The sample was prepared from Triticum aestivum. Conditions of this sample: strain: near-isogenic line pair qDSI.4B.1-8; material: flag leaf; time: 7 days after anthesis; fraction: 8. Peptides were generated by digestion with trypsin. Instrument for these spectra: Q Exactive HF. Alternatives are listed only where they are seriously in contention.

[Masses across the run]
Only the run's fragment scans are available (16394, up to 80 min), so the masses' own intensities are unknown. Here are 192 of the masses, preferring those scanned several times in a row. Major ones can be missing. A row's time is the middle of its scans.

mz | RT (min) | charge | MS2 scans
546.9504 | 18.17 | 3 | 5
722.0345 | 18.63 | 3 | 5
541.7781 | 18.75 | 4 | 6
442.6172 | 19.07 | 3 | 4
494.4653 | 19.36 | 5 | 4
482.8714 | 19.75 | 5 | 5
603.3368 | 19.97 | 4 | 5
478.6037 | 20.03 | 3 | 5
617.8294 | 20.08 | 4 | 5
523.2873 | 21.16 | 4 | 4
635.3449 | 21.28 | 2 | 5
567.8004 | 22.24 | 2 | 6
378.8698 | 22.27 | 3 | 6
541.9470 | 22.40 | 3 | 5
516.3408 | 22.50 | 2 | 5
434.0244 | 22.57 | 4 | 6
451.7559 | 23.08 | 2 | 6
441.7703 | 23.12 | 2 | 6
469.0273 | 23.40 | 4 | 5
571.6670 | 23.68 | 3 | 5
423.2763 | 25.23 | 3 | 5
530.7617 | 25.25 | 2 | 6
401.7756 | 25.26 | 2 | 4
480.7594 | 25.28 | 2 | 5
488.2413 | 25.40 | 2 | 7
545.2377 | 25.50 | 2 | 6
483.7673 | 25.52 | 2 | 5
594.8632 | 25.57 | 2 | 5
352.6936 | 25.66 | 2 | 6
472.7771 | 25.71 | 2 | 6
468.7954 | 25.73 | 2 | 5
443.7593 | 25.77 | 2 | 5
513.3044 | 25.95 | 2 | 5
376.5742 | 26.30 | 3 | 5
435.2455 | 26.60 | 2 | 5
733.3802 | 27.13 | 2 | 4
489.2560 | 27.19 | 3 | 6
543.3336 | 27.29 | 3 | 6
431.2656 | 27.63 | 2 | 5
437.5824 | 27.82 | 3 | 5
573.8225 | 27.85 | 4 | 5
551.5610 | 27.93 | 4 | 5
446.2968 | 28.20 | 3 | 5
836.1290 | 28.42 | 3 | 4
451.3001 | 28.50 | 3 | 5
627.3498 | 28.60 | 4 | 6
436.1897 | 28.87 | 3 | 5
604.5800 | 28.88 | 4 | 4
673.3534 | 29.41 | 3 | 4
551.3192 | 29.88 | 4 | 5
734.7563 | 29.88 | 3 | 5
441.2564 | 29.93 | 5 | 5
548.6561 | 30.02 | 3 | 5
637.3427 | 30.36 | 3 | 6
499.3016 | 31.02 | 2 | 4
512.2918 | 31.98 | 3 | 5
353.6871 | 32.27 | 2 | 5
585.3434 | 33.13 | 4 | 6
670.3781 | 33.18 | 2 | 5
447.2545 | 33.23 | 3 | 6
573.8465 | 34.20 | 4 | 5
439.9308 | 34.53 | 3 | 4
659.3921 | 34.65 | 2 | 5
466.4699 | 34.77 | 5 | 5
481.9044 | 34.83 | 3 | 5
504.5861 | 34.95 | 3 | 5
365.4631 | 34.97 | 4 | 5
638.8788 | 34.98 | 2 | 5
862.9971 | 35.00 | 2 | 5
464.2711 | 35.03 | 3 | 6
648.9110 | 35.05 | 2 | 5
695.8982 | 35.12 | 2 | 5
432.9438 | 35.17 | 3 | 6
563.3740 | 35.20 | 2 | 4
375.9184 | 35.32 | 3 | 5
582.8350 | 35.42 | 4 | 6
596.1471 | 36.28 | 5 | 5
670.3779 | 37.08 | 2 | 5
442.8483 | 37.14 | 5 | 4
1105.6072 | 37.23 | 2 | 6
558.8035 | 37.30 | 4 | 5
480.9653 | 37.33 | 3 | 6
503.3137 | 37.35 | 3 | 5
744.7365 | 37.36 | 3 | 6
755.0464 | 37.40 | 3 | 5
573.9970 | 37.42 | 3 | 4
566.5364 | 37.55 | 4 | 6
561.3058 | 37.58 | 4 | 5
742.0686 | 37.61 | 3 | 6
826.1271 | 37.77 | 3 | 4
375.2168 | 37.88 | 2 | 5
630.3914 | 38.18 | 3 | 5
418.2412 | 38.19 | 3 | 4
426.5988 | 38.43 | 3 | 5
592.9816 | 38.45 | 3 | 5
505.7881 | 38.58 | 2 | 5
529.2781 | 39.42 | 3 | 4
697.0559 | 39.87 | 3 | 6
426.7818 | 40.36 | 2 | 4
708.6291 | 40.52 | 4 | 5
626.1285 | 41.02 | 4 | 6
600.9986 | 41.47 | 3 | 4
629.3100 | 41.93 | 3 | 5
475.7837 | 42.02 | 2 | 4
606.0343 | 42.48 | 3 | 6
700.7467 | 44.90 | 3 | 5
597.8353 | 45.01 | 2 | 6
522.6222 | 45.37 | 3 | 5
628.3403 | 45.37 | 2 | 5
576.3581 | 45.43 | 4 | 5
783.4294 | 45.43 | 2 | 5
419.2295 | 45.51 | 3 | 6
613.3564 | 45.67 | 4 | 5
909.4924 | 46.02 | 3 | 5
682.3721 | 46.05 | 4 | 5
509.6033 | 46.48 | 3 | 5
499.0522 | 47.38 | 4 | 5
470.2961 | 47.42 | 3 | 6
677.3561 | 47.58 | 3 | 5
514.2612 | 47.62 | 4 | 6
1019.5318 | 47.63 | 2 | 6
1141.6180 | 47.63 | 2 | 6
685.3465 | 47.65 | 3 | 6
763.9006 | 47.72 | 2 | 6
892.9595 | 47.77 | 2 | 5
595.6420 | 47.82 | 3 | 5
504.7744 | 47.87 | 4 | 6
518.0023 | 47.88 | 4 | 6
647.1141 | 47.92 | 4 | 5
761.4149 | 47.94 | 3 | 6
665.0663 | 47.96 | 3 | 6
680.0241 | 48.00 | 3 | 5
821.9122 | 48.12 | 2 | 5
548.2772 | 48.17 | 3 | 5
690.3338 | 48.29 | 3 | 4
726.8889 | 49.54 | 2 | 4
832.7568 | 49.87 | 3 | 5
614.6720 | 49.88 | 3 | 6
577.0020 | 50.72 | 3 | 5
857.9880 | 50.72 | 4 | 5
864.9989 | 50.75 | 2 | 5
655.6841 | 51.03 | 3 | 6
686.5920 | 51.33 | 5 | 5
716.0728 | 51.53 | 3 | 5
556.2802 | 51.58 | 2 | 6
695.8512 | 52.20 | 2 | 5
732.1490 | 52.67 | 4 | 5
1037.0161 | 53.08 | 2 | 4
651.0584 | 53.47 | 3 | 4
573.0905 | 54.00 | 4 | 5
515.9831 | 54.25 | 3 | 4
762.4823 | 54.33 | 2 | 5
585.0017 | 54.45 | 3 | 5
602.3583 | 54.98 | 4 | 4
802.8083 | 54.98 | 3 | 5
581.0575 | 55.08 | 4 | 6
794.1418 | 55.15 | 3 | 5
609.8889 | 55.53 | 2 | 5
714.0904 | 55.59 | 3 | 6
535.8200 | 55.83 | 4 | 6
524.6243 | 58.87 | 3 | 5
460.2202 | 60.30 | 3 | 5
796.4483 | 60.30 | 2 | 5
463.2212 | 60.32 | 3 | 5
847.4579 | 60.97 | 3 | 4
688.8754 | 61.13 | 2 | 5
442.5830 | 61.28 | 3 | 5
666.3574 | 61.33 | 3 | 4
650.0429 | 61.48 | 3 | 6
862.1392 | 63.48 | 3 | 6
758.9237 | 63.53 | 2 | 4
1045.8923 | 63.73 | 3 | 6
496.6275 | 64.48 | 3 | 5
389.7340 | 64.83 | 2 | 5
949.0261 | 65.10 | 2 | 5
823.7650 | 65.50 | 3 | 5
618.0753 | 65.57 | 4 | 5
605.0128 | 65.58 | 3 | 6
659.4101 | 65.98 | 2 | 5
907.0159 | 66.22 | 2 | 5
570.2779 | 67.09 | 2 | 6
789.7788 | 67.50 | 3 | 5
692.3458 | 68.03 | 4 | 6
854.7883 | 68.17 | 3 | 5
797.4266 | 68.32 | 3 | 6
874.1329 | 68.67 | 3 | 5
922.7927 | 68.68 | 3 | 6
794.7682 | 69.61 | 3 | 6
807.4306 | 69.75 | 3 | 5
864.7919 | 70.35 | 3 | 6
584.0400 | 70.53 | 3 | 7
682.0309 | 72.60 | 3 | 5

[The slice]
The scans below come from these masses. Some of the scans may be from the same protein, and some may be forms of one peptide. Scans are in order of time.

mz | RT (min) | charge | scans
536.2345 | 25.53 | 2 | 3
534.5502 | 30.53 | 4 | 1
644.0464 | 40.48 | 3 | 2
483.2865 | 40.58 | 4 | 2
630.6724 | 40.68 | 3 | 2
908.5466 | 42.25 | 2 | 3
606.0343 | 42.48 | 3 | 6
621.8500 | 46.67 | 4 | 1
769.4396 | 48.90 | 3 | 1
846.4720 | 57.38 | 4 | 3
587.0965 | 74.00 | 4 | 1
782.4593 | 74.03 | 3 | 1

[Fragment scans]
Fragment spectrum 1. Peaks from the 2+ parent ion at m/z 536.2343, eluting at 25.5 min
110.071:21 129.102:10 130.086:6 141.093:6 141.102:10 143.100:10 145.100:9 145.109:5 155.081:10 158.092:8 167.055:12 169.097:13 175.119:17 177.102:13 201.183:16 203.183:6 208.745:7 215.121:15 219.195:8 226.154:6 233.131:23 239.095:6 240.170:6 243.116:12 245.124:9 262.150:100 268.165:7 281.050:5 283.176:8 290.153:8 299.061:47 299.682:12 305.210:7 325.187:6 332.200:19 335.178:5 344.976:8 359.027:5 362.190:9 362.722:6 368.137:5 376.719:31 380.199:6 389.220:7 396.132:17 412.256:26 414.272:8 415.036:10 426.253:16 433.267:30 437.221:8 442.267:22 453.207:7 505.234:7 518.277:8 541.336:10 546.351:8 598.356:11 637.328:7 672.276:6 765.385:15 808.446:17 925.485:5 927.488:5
Explained peaks: no ion series assigned
Plausible peptides: unassigned

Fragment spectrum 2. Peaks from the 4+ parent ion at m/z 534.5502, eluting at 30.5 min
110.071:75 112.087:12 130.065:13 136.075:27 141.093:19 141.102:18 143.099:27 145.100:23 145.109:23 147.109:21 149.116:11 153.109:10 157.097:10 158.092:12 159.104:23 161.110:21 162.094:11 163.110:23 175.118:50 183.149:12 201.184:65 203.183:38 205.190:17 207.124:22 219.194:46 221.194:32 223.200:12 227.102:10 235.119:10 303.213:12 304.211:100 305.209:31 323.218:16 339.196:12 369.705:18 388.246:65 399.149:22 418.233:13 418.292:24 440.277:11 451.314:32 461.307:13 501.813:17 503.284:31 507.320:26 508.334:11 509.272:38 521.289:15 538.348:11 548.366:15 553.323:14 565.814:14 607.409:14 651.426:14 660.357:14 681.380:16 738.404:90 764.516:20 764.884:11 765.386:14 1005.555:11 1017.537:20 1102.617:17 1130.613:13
Explained peaks:
175.118: y1 +R
607.409: y2 +K(+304.21)
304.211: y2^2
1005.555: y6
503.284: y6^2
681.380: y9^2 +WGL
461.307: b1 +(+304.21)-R
339.196: b3^2 +ES
1017.537: b6 +PWG
509.272: b6^2
1130.613: b7 +L
565.814: b7^2
764.884: b11^2
158.092: y1-NH3
660.357: b3-NH3
1102.617: a7
399.149: int(PEGD)
112.087: Imm-R-NH3
305.209: intact tag
765.386: b11^2 isotope
Plausible peptides:
1) (+304.21)-RESPWGLPEGDK(+304.21)R (confidence 99%)

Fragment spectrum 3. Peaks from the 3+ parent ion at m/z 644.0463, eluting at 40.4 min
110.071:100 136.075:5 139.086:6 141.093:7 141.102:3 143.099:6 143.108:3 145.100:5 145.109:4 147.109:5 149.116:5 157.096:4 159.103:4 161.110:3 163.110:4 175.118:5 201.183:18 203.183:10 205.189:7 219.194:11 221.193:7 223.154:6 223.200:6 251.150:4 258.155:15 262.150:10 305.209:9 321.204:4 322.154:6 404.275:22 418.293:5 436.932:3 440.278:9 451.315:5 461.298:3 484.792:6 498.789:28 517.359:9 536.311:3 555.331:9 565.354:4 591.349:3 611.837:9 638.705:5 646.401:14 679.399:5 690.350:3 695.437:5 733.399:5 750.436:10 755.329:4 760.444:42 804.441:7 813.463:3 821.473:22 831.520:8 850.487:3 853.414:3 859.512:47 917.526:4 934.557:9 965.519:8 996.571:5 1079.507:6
Explained peaks:
565.354: y2 +K(+304.21)N
679.399: y3 +N
750.436: y4 +A
821.473: y5 +A
934.557: y6 +I
536.311: y7^2 +H
404.275: b1 +(+304.21)-V
517.359: b2 +L
646.401: b3 +E
760.444: b4 +N
859.512: b5 +V
996.571: b6 +H
498.789: b6^2
555.331: b7^2 +I
804.441: y5-NH3
917.526: y6-NH3
831.520: a5
223.154: int(HI-CO)
251.150: int(HI)
110.071: Imm-H
305.209: intact tag
Plausible peptides:
1) (+304.21)-VLENVHIAANK(+304.21)N (confidence 99%)

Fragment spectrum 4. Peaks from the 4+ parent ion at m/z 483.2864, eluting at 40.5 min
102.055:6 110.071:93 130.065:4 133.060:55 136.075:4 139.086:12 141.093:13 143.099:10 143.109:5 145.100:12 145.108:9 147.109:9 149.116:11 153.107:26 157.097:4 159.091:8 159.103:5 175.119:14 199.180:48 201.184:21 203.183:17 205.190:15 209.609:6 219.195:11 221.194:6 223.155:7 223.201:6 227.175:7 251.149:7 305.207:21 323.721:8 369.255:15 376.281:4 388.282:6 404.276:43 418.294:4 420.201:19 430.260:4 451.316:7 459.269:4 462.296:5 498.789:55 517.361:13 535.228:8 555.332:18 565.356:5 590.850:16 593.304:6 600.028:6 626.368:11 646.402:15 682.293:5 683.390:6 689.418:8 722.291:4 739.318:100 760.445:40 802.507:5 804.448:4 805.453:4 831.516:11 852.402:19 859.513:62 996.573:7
The same neutral mass as scan 3, at another charge and at about the same time. Shared peaks include that scan's b2, b3, b4, b5, b6, b6^2, b7^2 and y2.
Explained peaks:
133.060: y1 +N
565.356: y2 +K(+304.21)
404.276: b1 +(+304.21)-V
517.361: b2 +L
646.402: b3 +E
760.445: b4 +N
859.513: b5 +V
996.573: b6 +H
498.789: b6^2
555.332: b7^2 +I
590.850: b8^2 +A
626.368: b9^2 +A
683.390: b10^2 +N
600.028: b11^3 +K(+304.21)
804.448: y5-NH3
459.269: y6-NH3^2
376.281: a1
831.516: a5
223.155: int(HI-CO)
251.149: int(HI)
689.418: int(AANK(+304.21))
102.055: Imm-E
110.071: Imm-H
Plausible peptides:
1) (+304.21)-VLENVHIAANK(+304.21)N (confidence 99%)

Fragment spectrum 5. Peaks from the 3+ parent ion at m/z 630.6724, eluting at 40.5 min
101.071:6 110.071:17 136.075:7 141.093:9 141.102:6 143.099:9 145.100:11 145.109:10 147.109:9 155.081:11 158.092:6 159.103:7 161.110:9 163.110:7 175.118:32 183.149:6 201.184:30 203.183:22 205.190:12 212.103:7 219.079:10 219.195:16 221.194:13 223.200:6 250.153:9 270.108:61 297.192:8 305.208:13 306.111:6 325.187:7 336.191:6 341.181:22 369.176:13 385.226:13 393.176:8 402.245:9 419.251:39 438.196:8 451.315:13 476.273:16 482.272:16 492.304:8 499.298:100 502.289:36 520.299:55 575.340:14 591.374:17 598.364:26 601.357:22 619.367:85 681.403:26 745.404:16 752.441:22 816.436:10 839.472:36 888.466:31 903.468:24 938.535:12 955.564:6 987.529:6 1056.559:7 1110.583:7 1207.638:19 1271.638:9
Explained peaks:
175.118: y1 +R
402.245: y4 +GGI
499.298: y5 +P
250.153: y5^2
598.364: y6 +V
745.404: y7 +M(+15.99)
816.436: y8 +A
903.468: y9 +S
1271.638: y13
419.251: b1 +(+304.21)-N
520.299: b2 +T
619.367: b3 +V
888.466: b6 +PGD
987.529: b7 +V
158.092: y1-NH3
482.272: y5-NH3
681.403: y7-CH4SO
752.441: y8-CH4SO
839.472: y9-CH4SO
938.535: y10-CH4SO
1110.583: y12-CH4SO
1207.638: y13-CH4SO
502.289: b2-H2O
601.357: b3-H2O
1056.559: b8-H2O
492.304: a2
591.374: a3
155.081: int(PG)
212.103: int(PGG)
219.079: int(AM(+15.99))
270.108: int(PGD)
306.111: int(SAM(+15.99))
325.187: int(PGGI)
369.176: int(VPGD)
Plausible peptides:
1) (+304.21)-NTVPGDVSAM(+15.99)VPGGIR (confidence 99%)

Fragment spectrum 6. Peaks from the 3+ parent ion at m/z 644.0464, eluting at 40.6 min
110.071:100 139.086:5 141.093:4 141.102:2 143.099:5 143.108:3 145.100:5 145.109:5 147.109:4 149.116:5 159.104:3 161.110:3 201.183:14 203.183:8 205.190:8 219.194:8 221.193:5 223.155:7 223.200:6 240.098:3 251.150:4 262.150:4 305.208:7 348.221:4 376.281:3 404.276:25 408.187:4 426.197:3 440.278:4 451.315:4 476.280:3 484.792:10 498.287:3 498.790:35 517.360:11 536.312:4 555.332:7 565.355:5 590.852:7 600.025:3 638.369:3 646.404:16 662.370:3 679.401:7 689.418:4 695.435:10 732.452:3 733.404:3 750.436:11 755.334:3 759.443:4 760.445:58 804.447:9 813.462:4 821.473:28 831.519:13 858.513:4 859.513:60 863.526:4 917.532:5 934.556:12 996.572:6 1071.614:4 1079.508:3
Same precursor as scan 3 and at about the same time. Recurring here: scan 3's b6^2, b7^2, y2, y3, y4, y5, y6 and y7^2.
Explained peaks:
565.355: y2 +K(+304.21)N
679.401: y3 +N
750.436: y4 +A
821.473: y5 +A
934.556: y6 +I
1071.614: y7 +H
536.312: y7^2
404.276: b1 +(+304.21)-V
517.360: b2 +L
646.404: b3 +E
760.445: b4 +N
859.513: b5 +V
996.572: b6 +H
498.790: b6^2
555.332: b7^2 +I
590.852: b8^2 +A
662.370: y3-NH3
733.404: y4-NH3
804.447: y5-NH3
917.532: y6-NH3
376.281: a1
732.452: a4
831.519: a5
638.369: parent-NH3^3
223.155: int(HI-CO)
251.150: int(HI)
689.418: int(AANK(+304.21))
110.071: Imm-H
305.208: intact tag
Plausible peptides:
1) (+304.21)-VLENVHIAANK(+304.21)N (confidence 99%)

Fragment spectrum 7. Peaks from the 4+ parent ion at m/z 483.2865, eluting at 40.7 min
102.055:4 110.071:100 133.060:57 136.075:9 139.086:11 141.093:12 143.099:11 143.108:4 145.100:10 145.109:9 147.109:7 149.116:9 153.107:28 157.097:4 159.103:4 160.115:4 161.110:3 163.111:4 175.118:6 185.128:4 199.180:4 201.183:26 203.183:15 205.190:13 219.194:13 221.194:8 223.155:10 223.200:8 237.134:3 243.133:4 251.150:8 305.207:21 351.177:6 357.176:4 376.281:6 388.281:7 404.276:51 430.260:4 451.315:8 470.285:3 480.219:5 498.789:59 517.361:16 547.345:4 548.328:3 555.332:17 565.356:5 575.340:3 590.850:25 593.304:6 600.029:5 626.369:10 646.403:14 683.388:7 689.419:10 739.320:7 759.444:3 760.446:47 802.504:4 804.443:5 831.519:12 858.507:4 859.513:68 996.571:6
The same neutral mass as scan 3, at another charge and at about the same time. Recurring here: scan 3's b2, b3, b4, b5, b6, b6^2, b7^2 and y2.
Explained peaks:
133.060: y1 +N
565.356: y2 +K(+304.21)
404.276: b1 +(+304.21)-V
517.361: b2 +L
646.403: b3 +E
760.446: b4 +N
859.513: b5 +V
996.571: b6 +H
498.789: b6^2
555.332: b7^2 +I
590.850: b8^2 +A
626.369: b9^2 +A
683.388: b10^2 +N
600.029: b11^3 +K(+304.21)
547.345: y2-H2O
548.328: y2-NH3
804.443: y5-NH3
376.281: a1
831.519: a5
185.128: int(IA)
223.155: int(HI-CO)
237.134: int(VH)
243.133: int(LE)
251.150: int(HI)
351.177: int(NVH)
357.176: int(LEN)
480.219: int(ENVH)
689.419: int(AANK(+304.21))
102.055: Imm-E
110.071: Imm-H
Plausible peptides:
1) (+304.21)-VLENVHIAANK(+304.21)N (confidence 99%)

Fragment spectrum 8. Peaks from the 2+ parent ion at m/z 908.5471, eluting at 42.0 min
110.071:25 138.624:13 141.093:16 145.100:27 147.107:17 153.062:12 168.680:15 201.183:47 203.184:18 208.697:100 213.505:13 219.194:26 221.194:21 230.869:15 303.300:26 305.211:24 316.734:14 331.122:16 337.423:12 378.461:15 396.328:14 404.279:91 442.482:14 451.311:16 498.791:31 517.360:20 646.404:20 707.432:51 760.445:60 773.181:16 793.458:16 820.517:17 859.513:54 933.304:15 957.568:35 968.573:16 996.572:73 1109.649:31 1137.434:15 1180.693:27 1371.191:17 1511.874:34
Compared with scan 4, this peptide measures about 114.04 Da lighter. Recurring here: scan 4's b1, b2, b3, b4, b5, b6 and b6^2. Moved by the same mass: scan 4's y2 to 451.311 (y1 here).
Explained peaks:
451.311: y1 +K(+304.21)
707.432: y4 +AAN
820.517: y5 +I
957.568: y6 +H
404.279: b1 +(+304.21)-V
517.360: b2 +L
646.404: b3 +E
760.445: b4 +N
859.513: b5 +V
996.572: b6 +H
498.791: b6^2
1109.649: b7 +I
1180.693: b8 +A
968.573: a6
110.071: Imm-H
305.211: intact tag
Plausible peptides:
1) (+304.21)-VLENVHIAANK(+304.21) (confidence 99%)

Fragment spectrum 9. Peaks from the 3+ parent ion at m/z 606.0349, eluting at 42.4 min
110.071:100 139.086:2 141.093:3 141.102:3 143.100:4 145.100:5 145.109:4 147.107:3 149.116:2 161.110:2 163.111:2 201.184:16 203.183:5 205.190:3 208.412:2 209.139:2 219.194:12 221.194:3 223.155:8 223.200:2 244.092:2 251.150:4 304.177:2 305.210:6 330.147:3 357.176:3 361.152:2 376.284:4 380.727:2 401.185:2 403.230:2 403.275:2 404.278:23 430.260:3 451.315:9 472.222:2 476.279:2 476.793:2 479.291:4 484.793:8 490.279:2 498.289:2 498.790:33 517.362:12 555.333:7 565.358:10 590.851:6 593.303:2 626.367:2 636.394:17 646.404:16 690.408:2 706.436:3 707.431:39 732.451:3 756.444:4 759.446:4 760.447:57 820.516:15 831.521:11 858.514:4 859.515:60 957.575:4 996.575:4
Same neutral mass as scan 8, at another charge and at about the same time. Recurring here: scan 8's b4, b5, b6, b6^2, y1, y4, y5 and y6.
Explained peaks:
451.315: y1 +K(+304.21)
565.358: y2 +N
636.394: y3 +A
707.431: y4 +A
820.516: y5 +I
957.575: y6 +H
479.291: y6^2
404.278: b1 +(+304.21)-V
517.362: b2 +L
646.404: b3 +E
760.447: b4 +N
859.515: b5 +V
996.575: b6 +H
498.790: b6^2
555.333: b7^2 +I
590.851: b8^2 +A
626.367: b9^2 +A
690.408: y4-NH3
490.279: b6-NH3^2
376.284: a1
732.451: a4
831.521: a5
223.155: int(HI-CO)
244.092: int(EN)
251.150: int(HI)
357.176: int(LEN)
110.071: Imm-H
305.210: intact tag
Plausible peptides:
1) (+304.21)-VLENVHIAANK(+304.21) (confidence 99%)

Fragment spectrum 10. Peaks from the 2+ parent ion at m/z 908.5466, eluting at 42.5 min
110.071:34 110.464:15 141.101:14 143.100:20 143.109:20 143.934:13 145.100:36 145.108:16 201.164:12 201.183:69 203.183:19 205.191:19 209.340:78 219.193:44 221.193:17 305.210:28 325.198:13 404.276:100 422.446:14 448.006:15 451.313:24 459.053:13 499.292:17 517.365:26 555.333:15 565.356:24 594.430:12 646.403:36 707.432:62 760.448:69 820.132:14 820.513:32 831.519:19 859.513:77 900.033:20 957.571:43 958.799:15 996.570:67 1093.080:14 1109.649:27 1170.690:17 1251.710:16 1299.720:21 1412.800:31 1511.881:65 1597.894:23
Same precursor as scan 8. Shared peaks include that scan's b4, b5, b6, b7, y1, y4, y5 and y6.
Explained peaks:
451.313: y1 +K(+304.21)
565.356: y2 +N
707.432: y4 +AA
820.513: y5 +I
957.571: y6 +H
1170.690: y8 +NV
1299.720: y9 +E
1412.800: y10 +L
404.276: b1 +(+304.21)-V
517.365: b2 +L
646.403: b3 +E
760.448: b4 +N
859.513: b5 +V
996.570: b6 +H
1109.649: b7 +I
555.333: b7^2
1251.710: b9 +AA
831.519: a5
900.033: parent-NH3^2
110.071: Imm-H
305.210: intact tag
Plausible peptides:
1) (+304.21)-VLENVHIAANK(+304.21) (confidence 99%)

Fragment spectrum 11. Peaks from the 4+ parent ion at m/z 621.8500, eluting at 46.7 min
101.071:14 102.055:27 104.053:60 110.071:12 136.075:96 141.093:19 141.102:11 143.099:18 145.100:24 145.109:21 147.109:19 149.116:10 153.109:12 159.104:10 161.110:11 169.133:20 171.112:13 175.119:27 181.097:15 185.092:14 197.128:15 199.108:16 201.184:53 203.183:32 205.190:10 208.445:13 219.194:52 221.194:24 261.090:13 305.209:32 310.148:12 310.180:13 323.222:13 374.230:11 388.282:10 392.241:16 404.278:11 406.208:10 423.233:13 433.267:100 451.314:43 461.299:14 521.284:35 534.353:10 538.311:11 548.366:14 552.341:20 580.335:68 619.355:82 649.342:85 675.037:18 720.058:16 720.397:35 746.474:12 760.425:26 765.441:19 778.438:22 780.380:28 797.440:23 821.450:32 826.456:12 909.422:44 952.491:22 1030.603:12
Explained peaks:
451.314: y1 +K(+304.21)
797.440: y8^2
433.267: b1 +(+304.21)-Q
580.335: b2 +F
778.438: b4 +PT
534.353: y2-CH4SO
406.208: y4-NH3^2
765.441: y8-CH4SO^2
760.425: b4-H2O
552.341: a2
101.071: Imm-Q
102.055: Imm-E
104.053: Imm-M
305.209: intact tag
Plausible peptides:
1) (+304.21)-QFPTIGFEK(+304.21)ETM(+15.99)K(+304.21) (confidence 90%)

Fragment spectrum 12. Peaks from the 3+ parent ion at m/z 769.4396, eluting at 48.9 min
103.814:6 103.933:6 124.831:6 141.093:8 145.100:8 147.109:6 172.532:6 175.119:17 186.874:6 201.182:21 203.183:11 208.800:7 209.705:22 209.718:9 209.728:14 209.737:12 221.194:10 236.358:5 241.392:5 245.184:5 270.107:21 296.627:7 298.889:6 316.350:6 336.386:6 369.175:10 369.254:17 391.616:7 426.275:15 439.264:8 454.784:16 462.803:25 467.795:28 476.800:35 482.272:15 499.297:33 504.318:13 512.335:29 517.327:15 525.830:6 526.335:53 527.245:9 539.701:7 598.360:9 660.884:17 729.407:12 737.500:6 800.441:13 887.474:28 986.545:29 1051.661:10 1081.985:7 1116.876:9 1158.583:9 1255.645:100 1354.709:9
Against scan 5, this peptide measures about 416.30 Da heavier. Shared peaks include that scan's y1, y5 and y6.
Explained peaks:
175.119: y1 +R
499.297: y5
598.360: y6 +V
729.407: y7 +M
800.441: y8 +A
887.474: y9 +S
986.545: y10 +V
1158.583: y12 +GD
1255.645: y13 +P
1354.709: y14 +V
737.500: b1 +(+304.21)-K(+304.21)
369.254: b1^2
426.275: b2^2 +N
476.800: b3^2 +T
1051.661: b4 +V
526.335: b4^2
660.884: b7^2 +PGD
482.272: y5-NH3
467.795: b3-H2O^2
517.327: b4-H2O^2
270.107: int(PGD)
369.175: int(VPGD)
527.245: int(PGDVSA)
Plausible peptides:
1) (+304.21)-K(+304.21)NTVPGDVSAMVPGGIR (confidence 99%)

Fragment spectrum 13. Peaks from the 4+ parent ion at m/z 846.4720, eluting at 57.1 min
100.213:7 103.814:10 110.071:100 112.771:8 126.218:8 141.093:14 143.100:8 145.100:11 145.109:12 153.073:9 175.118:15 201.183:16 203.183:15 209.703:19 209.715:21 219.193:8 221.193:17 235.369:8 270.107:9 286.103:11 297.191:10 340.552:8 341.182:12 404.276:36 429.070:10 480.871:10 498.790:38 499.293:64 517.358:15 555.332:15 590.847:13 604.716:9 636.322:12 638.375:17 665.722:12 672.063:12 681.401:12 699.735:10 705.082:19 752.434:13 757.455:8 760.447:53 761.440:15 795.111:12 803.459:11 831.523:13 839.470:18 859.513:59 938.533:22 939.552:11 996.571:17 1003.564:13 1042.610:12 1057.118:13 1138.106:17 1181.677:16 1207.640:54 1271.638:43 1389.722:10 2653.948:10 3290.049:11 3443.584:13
Against scan 5, the neutral mass is about 1492.86 Da heavier. The peaks in common include scan 5's y1, y5 and y13.
Explained peaks:
175.118: y1 +R
499.293: y5
1271.638: y13
636.322: y13^2
404.276: b1 +(+304.21)-V
517.358: b2 +L
760.447: b4 +EN
859.513: b5 +V
996.571: b6 +H
498.790: b6^2
555.332: b7^2 +I
590.847: b8^2 +A
681.401: y7-CH4SO
752.434: y8-CH4SO
839.470: y9-CH4SO
938.533: y10-CH4SO
1207.640: y13-CH4SO
831.523: a5
270.107: int(PGD)
110.071: Imm-H
Plausible peptides:
1) (+304.21)-VLENVHIAANK(+304.21)NTVPGDVSAM(+15.99)VPGGIR (confidence 90%)

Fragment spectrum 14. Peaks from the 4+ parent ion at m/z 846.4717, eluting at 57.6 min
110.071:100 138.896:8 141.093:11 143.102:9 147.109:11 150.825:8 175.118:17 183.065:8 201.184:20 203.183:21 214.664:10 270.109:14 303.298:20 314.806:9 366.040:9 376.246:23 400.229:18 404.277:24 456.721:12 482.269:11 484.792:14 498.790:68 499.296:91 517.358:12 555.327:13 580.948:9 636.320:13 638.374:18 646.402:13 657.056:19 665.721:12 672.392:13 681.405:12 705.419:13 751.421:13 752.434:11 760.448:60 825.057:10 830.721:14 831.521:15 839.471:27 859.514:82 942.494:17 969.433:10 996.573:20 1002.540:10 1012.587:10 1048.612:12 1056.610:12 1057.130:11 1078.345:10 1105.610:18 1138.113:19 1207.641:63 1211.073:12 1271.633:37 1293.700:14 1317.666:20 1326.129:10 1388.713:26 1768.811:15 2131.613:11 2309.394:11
Same precursor as scan 13. Recurring here: that scan's b5, b6, b6^2, b7^2, y1, y5, y13 and y13^2.
Explained peaks:
175.118: y1 +R
499.296: y5
1002.540: y10
1271.633: y13 +PGD
636.320: y13^2
404.277: b1 +(+304.21)-V
517.358: b2 +L
646.402: b3 +E
760.448: b4 +N
859.514: b5 +V
996.573: b6 +H
498.790: b6^2
555.327: b7^2 +I
1056.610: b14^2
482.269: y5-NH3
752.434: y8-CH4SO
839.471: y9-CH4SO
1207.641: y13-CH4SO
831.521: a5
270.109: int(PGD)
110.071: Imm-H
Plausible peptides:
1) (+304.21)-VLENVHIAANK(+304.21)NTVPGDVSAM(+15.99)VPGGIR (confidence 90%)

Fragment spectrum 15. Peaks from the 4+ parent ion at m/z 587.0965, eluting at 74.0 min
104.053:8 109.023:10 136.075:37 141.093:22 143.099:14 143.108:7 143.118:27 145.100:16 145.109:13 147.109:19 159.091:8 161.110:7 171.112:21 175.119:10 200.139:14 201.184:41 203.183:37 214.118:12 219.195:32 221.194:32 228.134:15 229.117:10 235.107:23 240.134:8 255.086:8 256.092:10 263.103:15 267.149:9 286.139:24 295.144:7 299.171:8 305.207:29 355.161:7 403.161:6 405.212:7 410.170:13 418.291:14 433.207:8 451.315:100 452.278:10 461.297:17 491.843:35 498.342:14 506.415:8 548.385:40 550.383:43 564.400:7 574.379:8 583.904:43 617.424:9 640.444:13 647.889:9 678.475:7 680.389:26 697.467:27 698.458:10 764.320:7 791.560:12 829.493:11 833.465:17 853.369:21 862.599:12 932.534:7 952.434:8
Explained peaks:
451.315: y1 +K(+304.21)
550.383: y2 +V
491.843: y3^2 +K(+304.21)
548.385: y4^2 +L
583.904: y5^2 +A
640.444: y6^2 +L
697.467: y7^2 +N
498.342: y8^3 +V
171.112: b2 +VA
286.139: b3 +D
433.207: b4 +F
853.369: b8
952.434: b9 +V
764.320: b7-H2O
143.118: a2
405.212: a4
299.171: int(NLA)
410.170: int(DFF)
617.424: int(ALK(+304.21))
Plausible peptides:
1) VADFFDSAVNLALK(+304.21)VK(+304.21) (confidence 99%)

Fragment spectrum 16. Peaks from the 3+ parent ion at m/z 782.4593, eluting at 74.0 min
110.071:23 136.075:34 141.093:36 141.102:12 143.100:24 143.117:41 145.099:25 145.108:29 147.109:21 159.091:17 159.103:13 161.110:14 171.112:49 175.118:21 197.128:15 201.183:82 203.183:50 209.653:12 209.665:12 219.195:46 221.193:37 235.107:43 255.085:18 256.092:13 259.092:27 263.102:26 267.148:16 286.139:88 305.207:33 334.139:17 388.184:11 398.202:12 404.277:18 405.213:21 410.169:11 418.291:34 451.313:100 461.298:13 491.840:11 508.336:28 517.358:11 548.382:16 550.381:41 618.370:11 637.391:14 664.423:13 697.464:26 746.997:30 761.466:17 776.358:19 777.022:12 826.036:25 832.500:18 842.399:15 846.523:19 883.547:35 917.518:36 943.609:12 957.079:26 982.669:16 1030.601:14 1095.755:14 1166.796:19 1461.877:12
The same neutral mass as scan 15, in a different charge state and at about the same time. The peaks in common include that scan's b2, b3, y1, y2, y3^2, y4^2 and y7^2.
Explained peaks:
451.313: y1 +K(+304.21)
550.381: y2 +V
982.669: y3 +K(+304.21)
491.840: y3^2
1095.755: y4 +L
548.382: y4^2
1166.796: y5 +A
697.464: y7^2 +NL
746.997: y8^2 +V
826.036: y10^2 +SA
883.547: y11^2 +D
957.079: y12^2 +F
1030.601: y13^2 +F
171.112: b2 +VA
286.139: b3 +D
143.117: a2
334.139: int(ADF)
410.169: int(DFF)
305.207: intact tag
Plausible peptides:
1) VADFFDSAVNLALK(+304.21)VK(+304.21) (confidence 99%)

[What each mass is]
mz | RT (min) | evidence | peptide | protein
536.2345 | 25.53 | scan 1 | no label | -
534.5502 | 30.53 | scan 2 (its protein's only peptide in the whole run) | (+304.21)-RESPWGLPEGDK(+304.21)R | Uncharacterized protein (A0A3B6RQ68) (rests on one peptide)
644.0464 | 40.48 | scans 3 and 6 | (+304.21)-VLENVHIAANK(+304.21)N | Serine hydroxymethyltransferase (A0A0C4BJE5)
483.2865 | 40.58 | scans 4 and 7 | (+304.21)-VLENVHIAANK(+304.21)N | Serine hydroxymethyltransferase (A0A0C4BJE5)
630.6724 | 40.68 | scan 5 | (+304.21)-NTVPGDVSAM(+15.99)VPGGIR | Serine hydroxymethyltransferase (A0A0C4BJE5)
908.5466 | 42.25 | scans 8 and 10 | (+304.21)-VLENVHIAANK(+304.21) | Serine hydroxymethyltransferase (A0A0C4BJE5)
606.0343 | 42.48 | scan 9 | (+304.21)-VLENVHIAANK(+304.21) | Serine hydroxymethyltransferase (A0A0C4BJE5)
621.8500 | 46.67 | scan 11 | (+304.21)-QFPTIGFEK(+304.21)ETM(+15.99)K(+304.21) | Serine hydroxymethyltransferase (A0A0C4BJE5)
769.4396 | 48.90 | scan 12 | (+304.21)-K(+304.21)NTVPGDVSAMVPGGIR | Serine hydroxymethyltransferase (A0A0C4BJE5)
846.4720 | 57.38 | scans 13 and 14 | (+304.21)-VLENVHIAANK(+304.21)NTVPGDVSAM(+15.99)VPGGIR | Serine hydroxymethyltransferase (A0A0C4BJE5)
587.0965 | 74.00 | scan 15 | VADFFDSAVNLALK(+304.21)VK(+304.21) | Serine hydroxymethyltransferase (A0A0C4BJE5)
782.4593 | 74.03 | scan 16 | VADFFDSAVNLALK(+304.21)VK(+304.21) | Serine hydroxymethyltransferase (A0A0C4BJE5)

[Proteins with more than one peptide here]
- Scans 3, 4, 5, 6, 7, 8, 9, 10, 11, 12, 13, 14, 15 and 16: 7 peptides of Serine hydroxymethyltransferase (LOC123096060, A0A0C4BJE5). These scans cover residues 397-423, 442-457 and 495-507 of its 510 residues.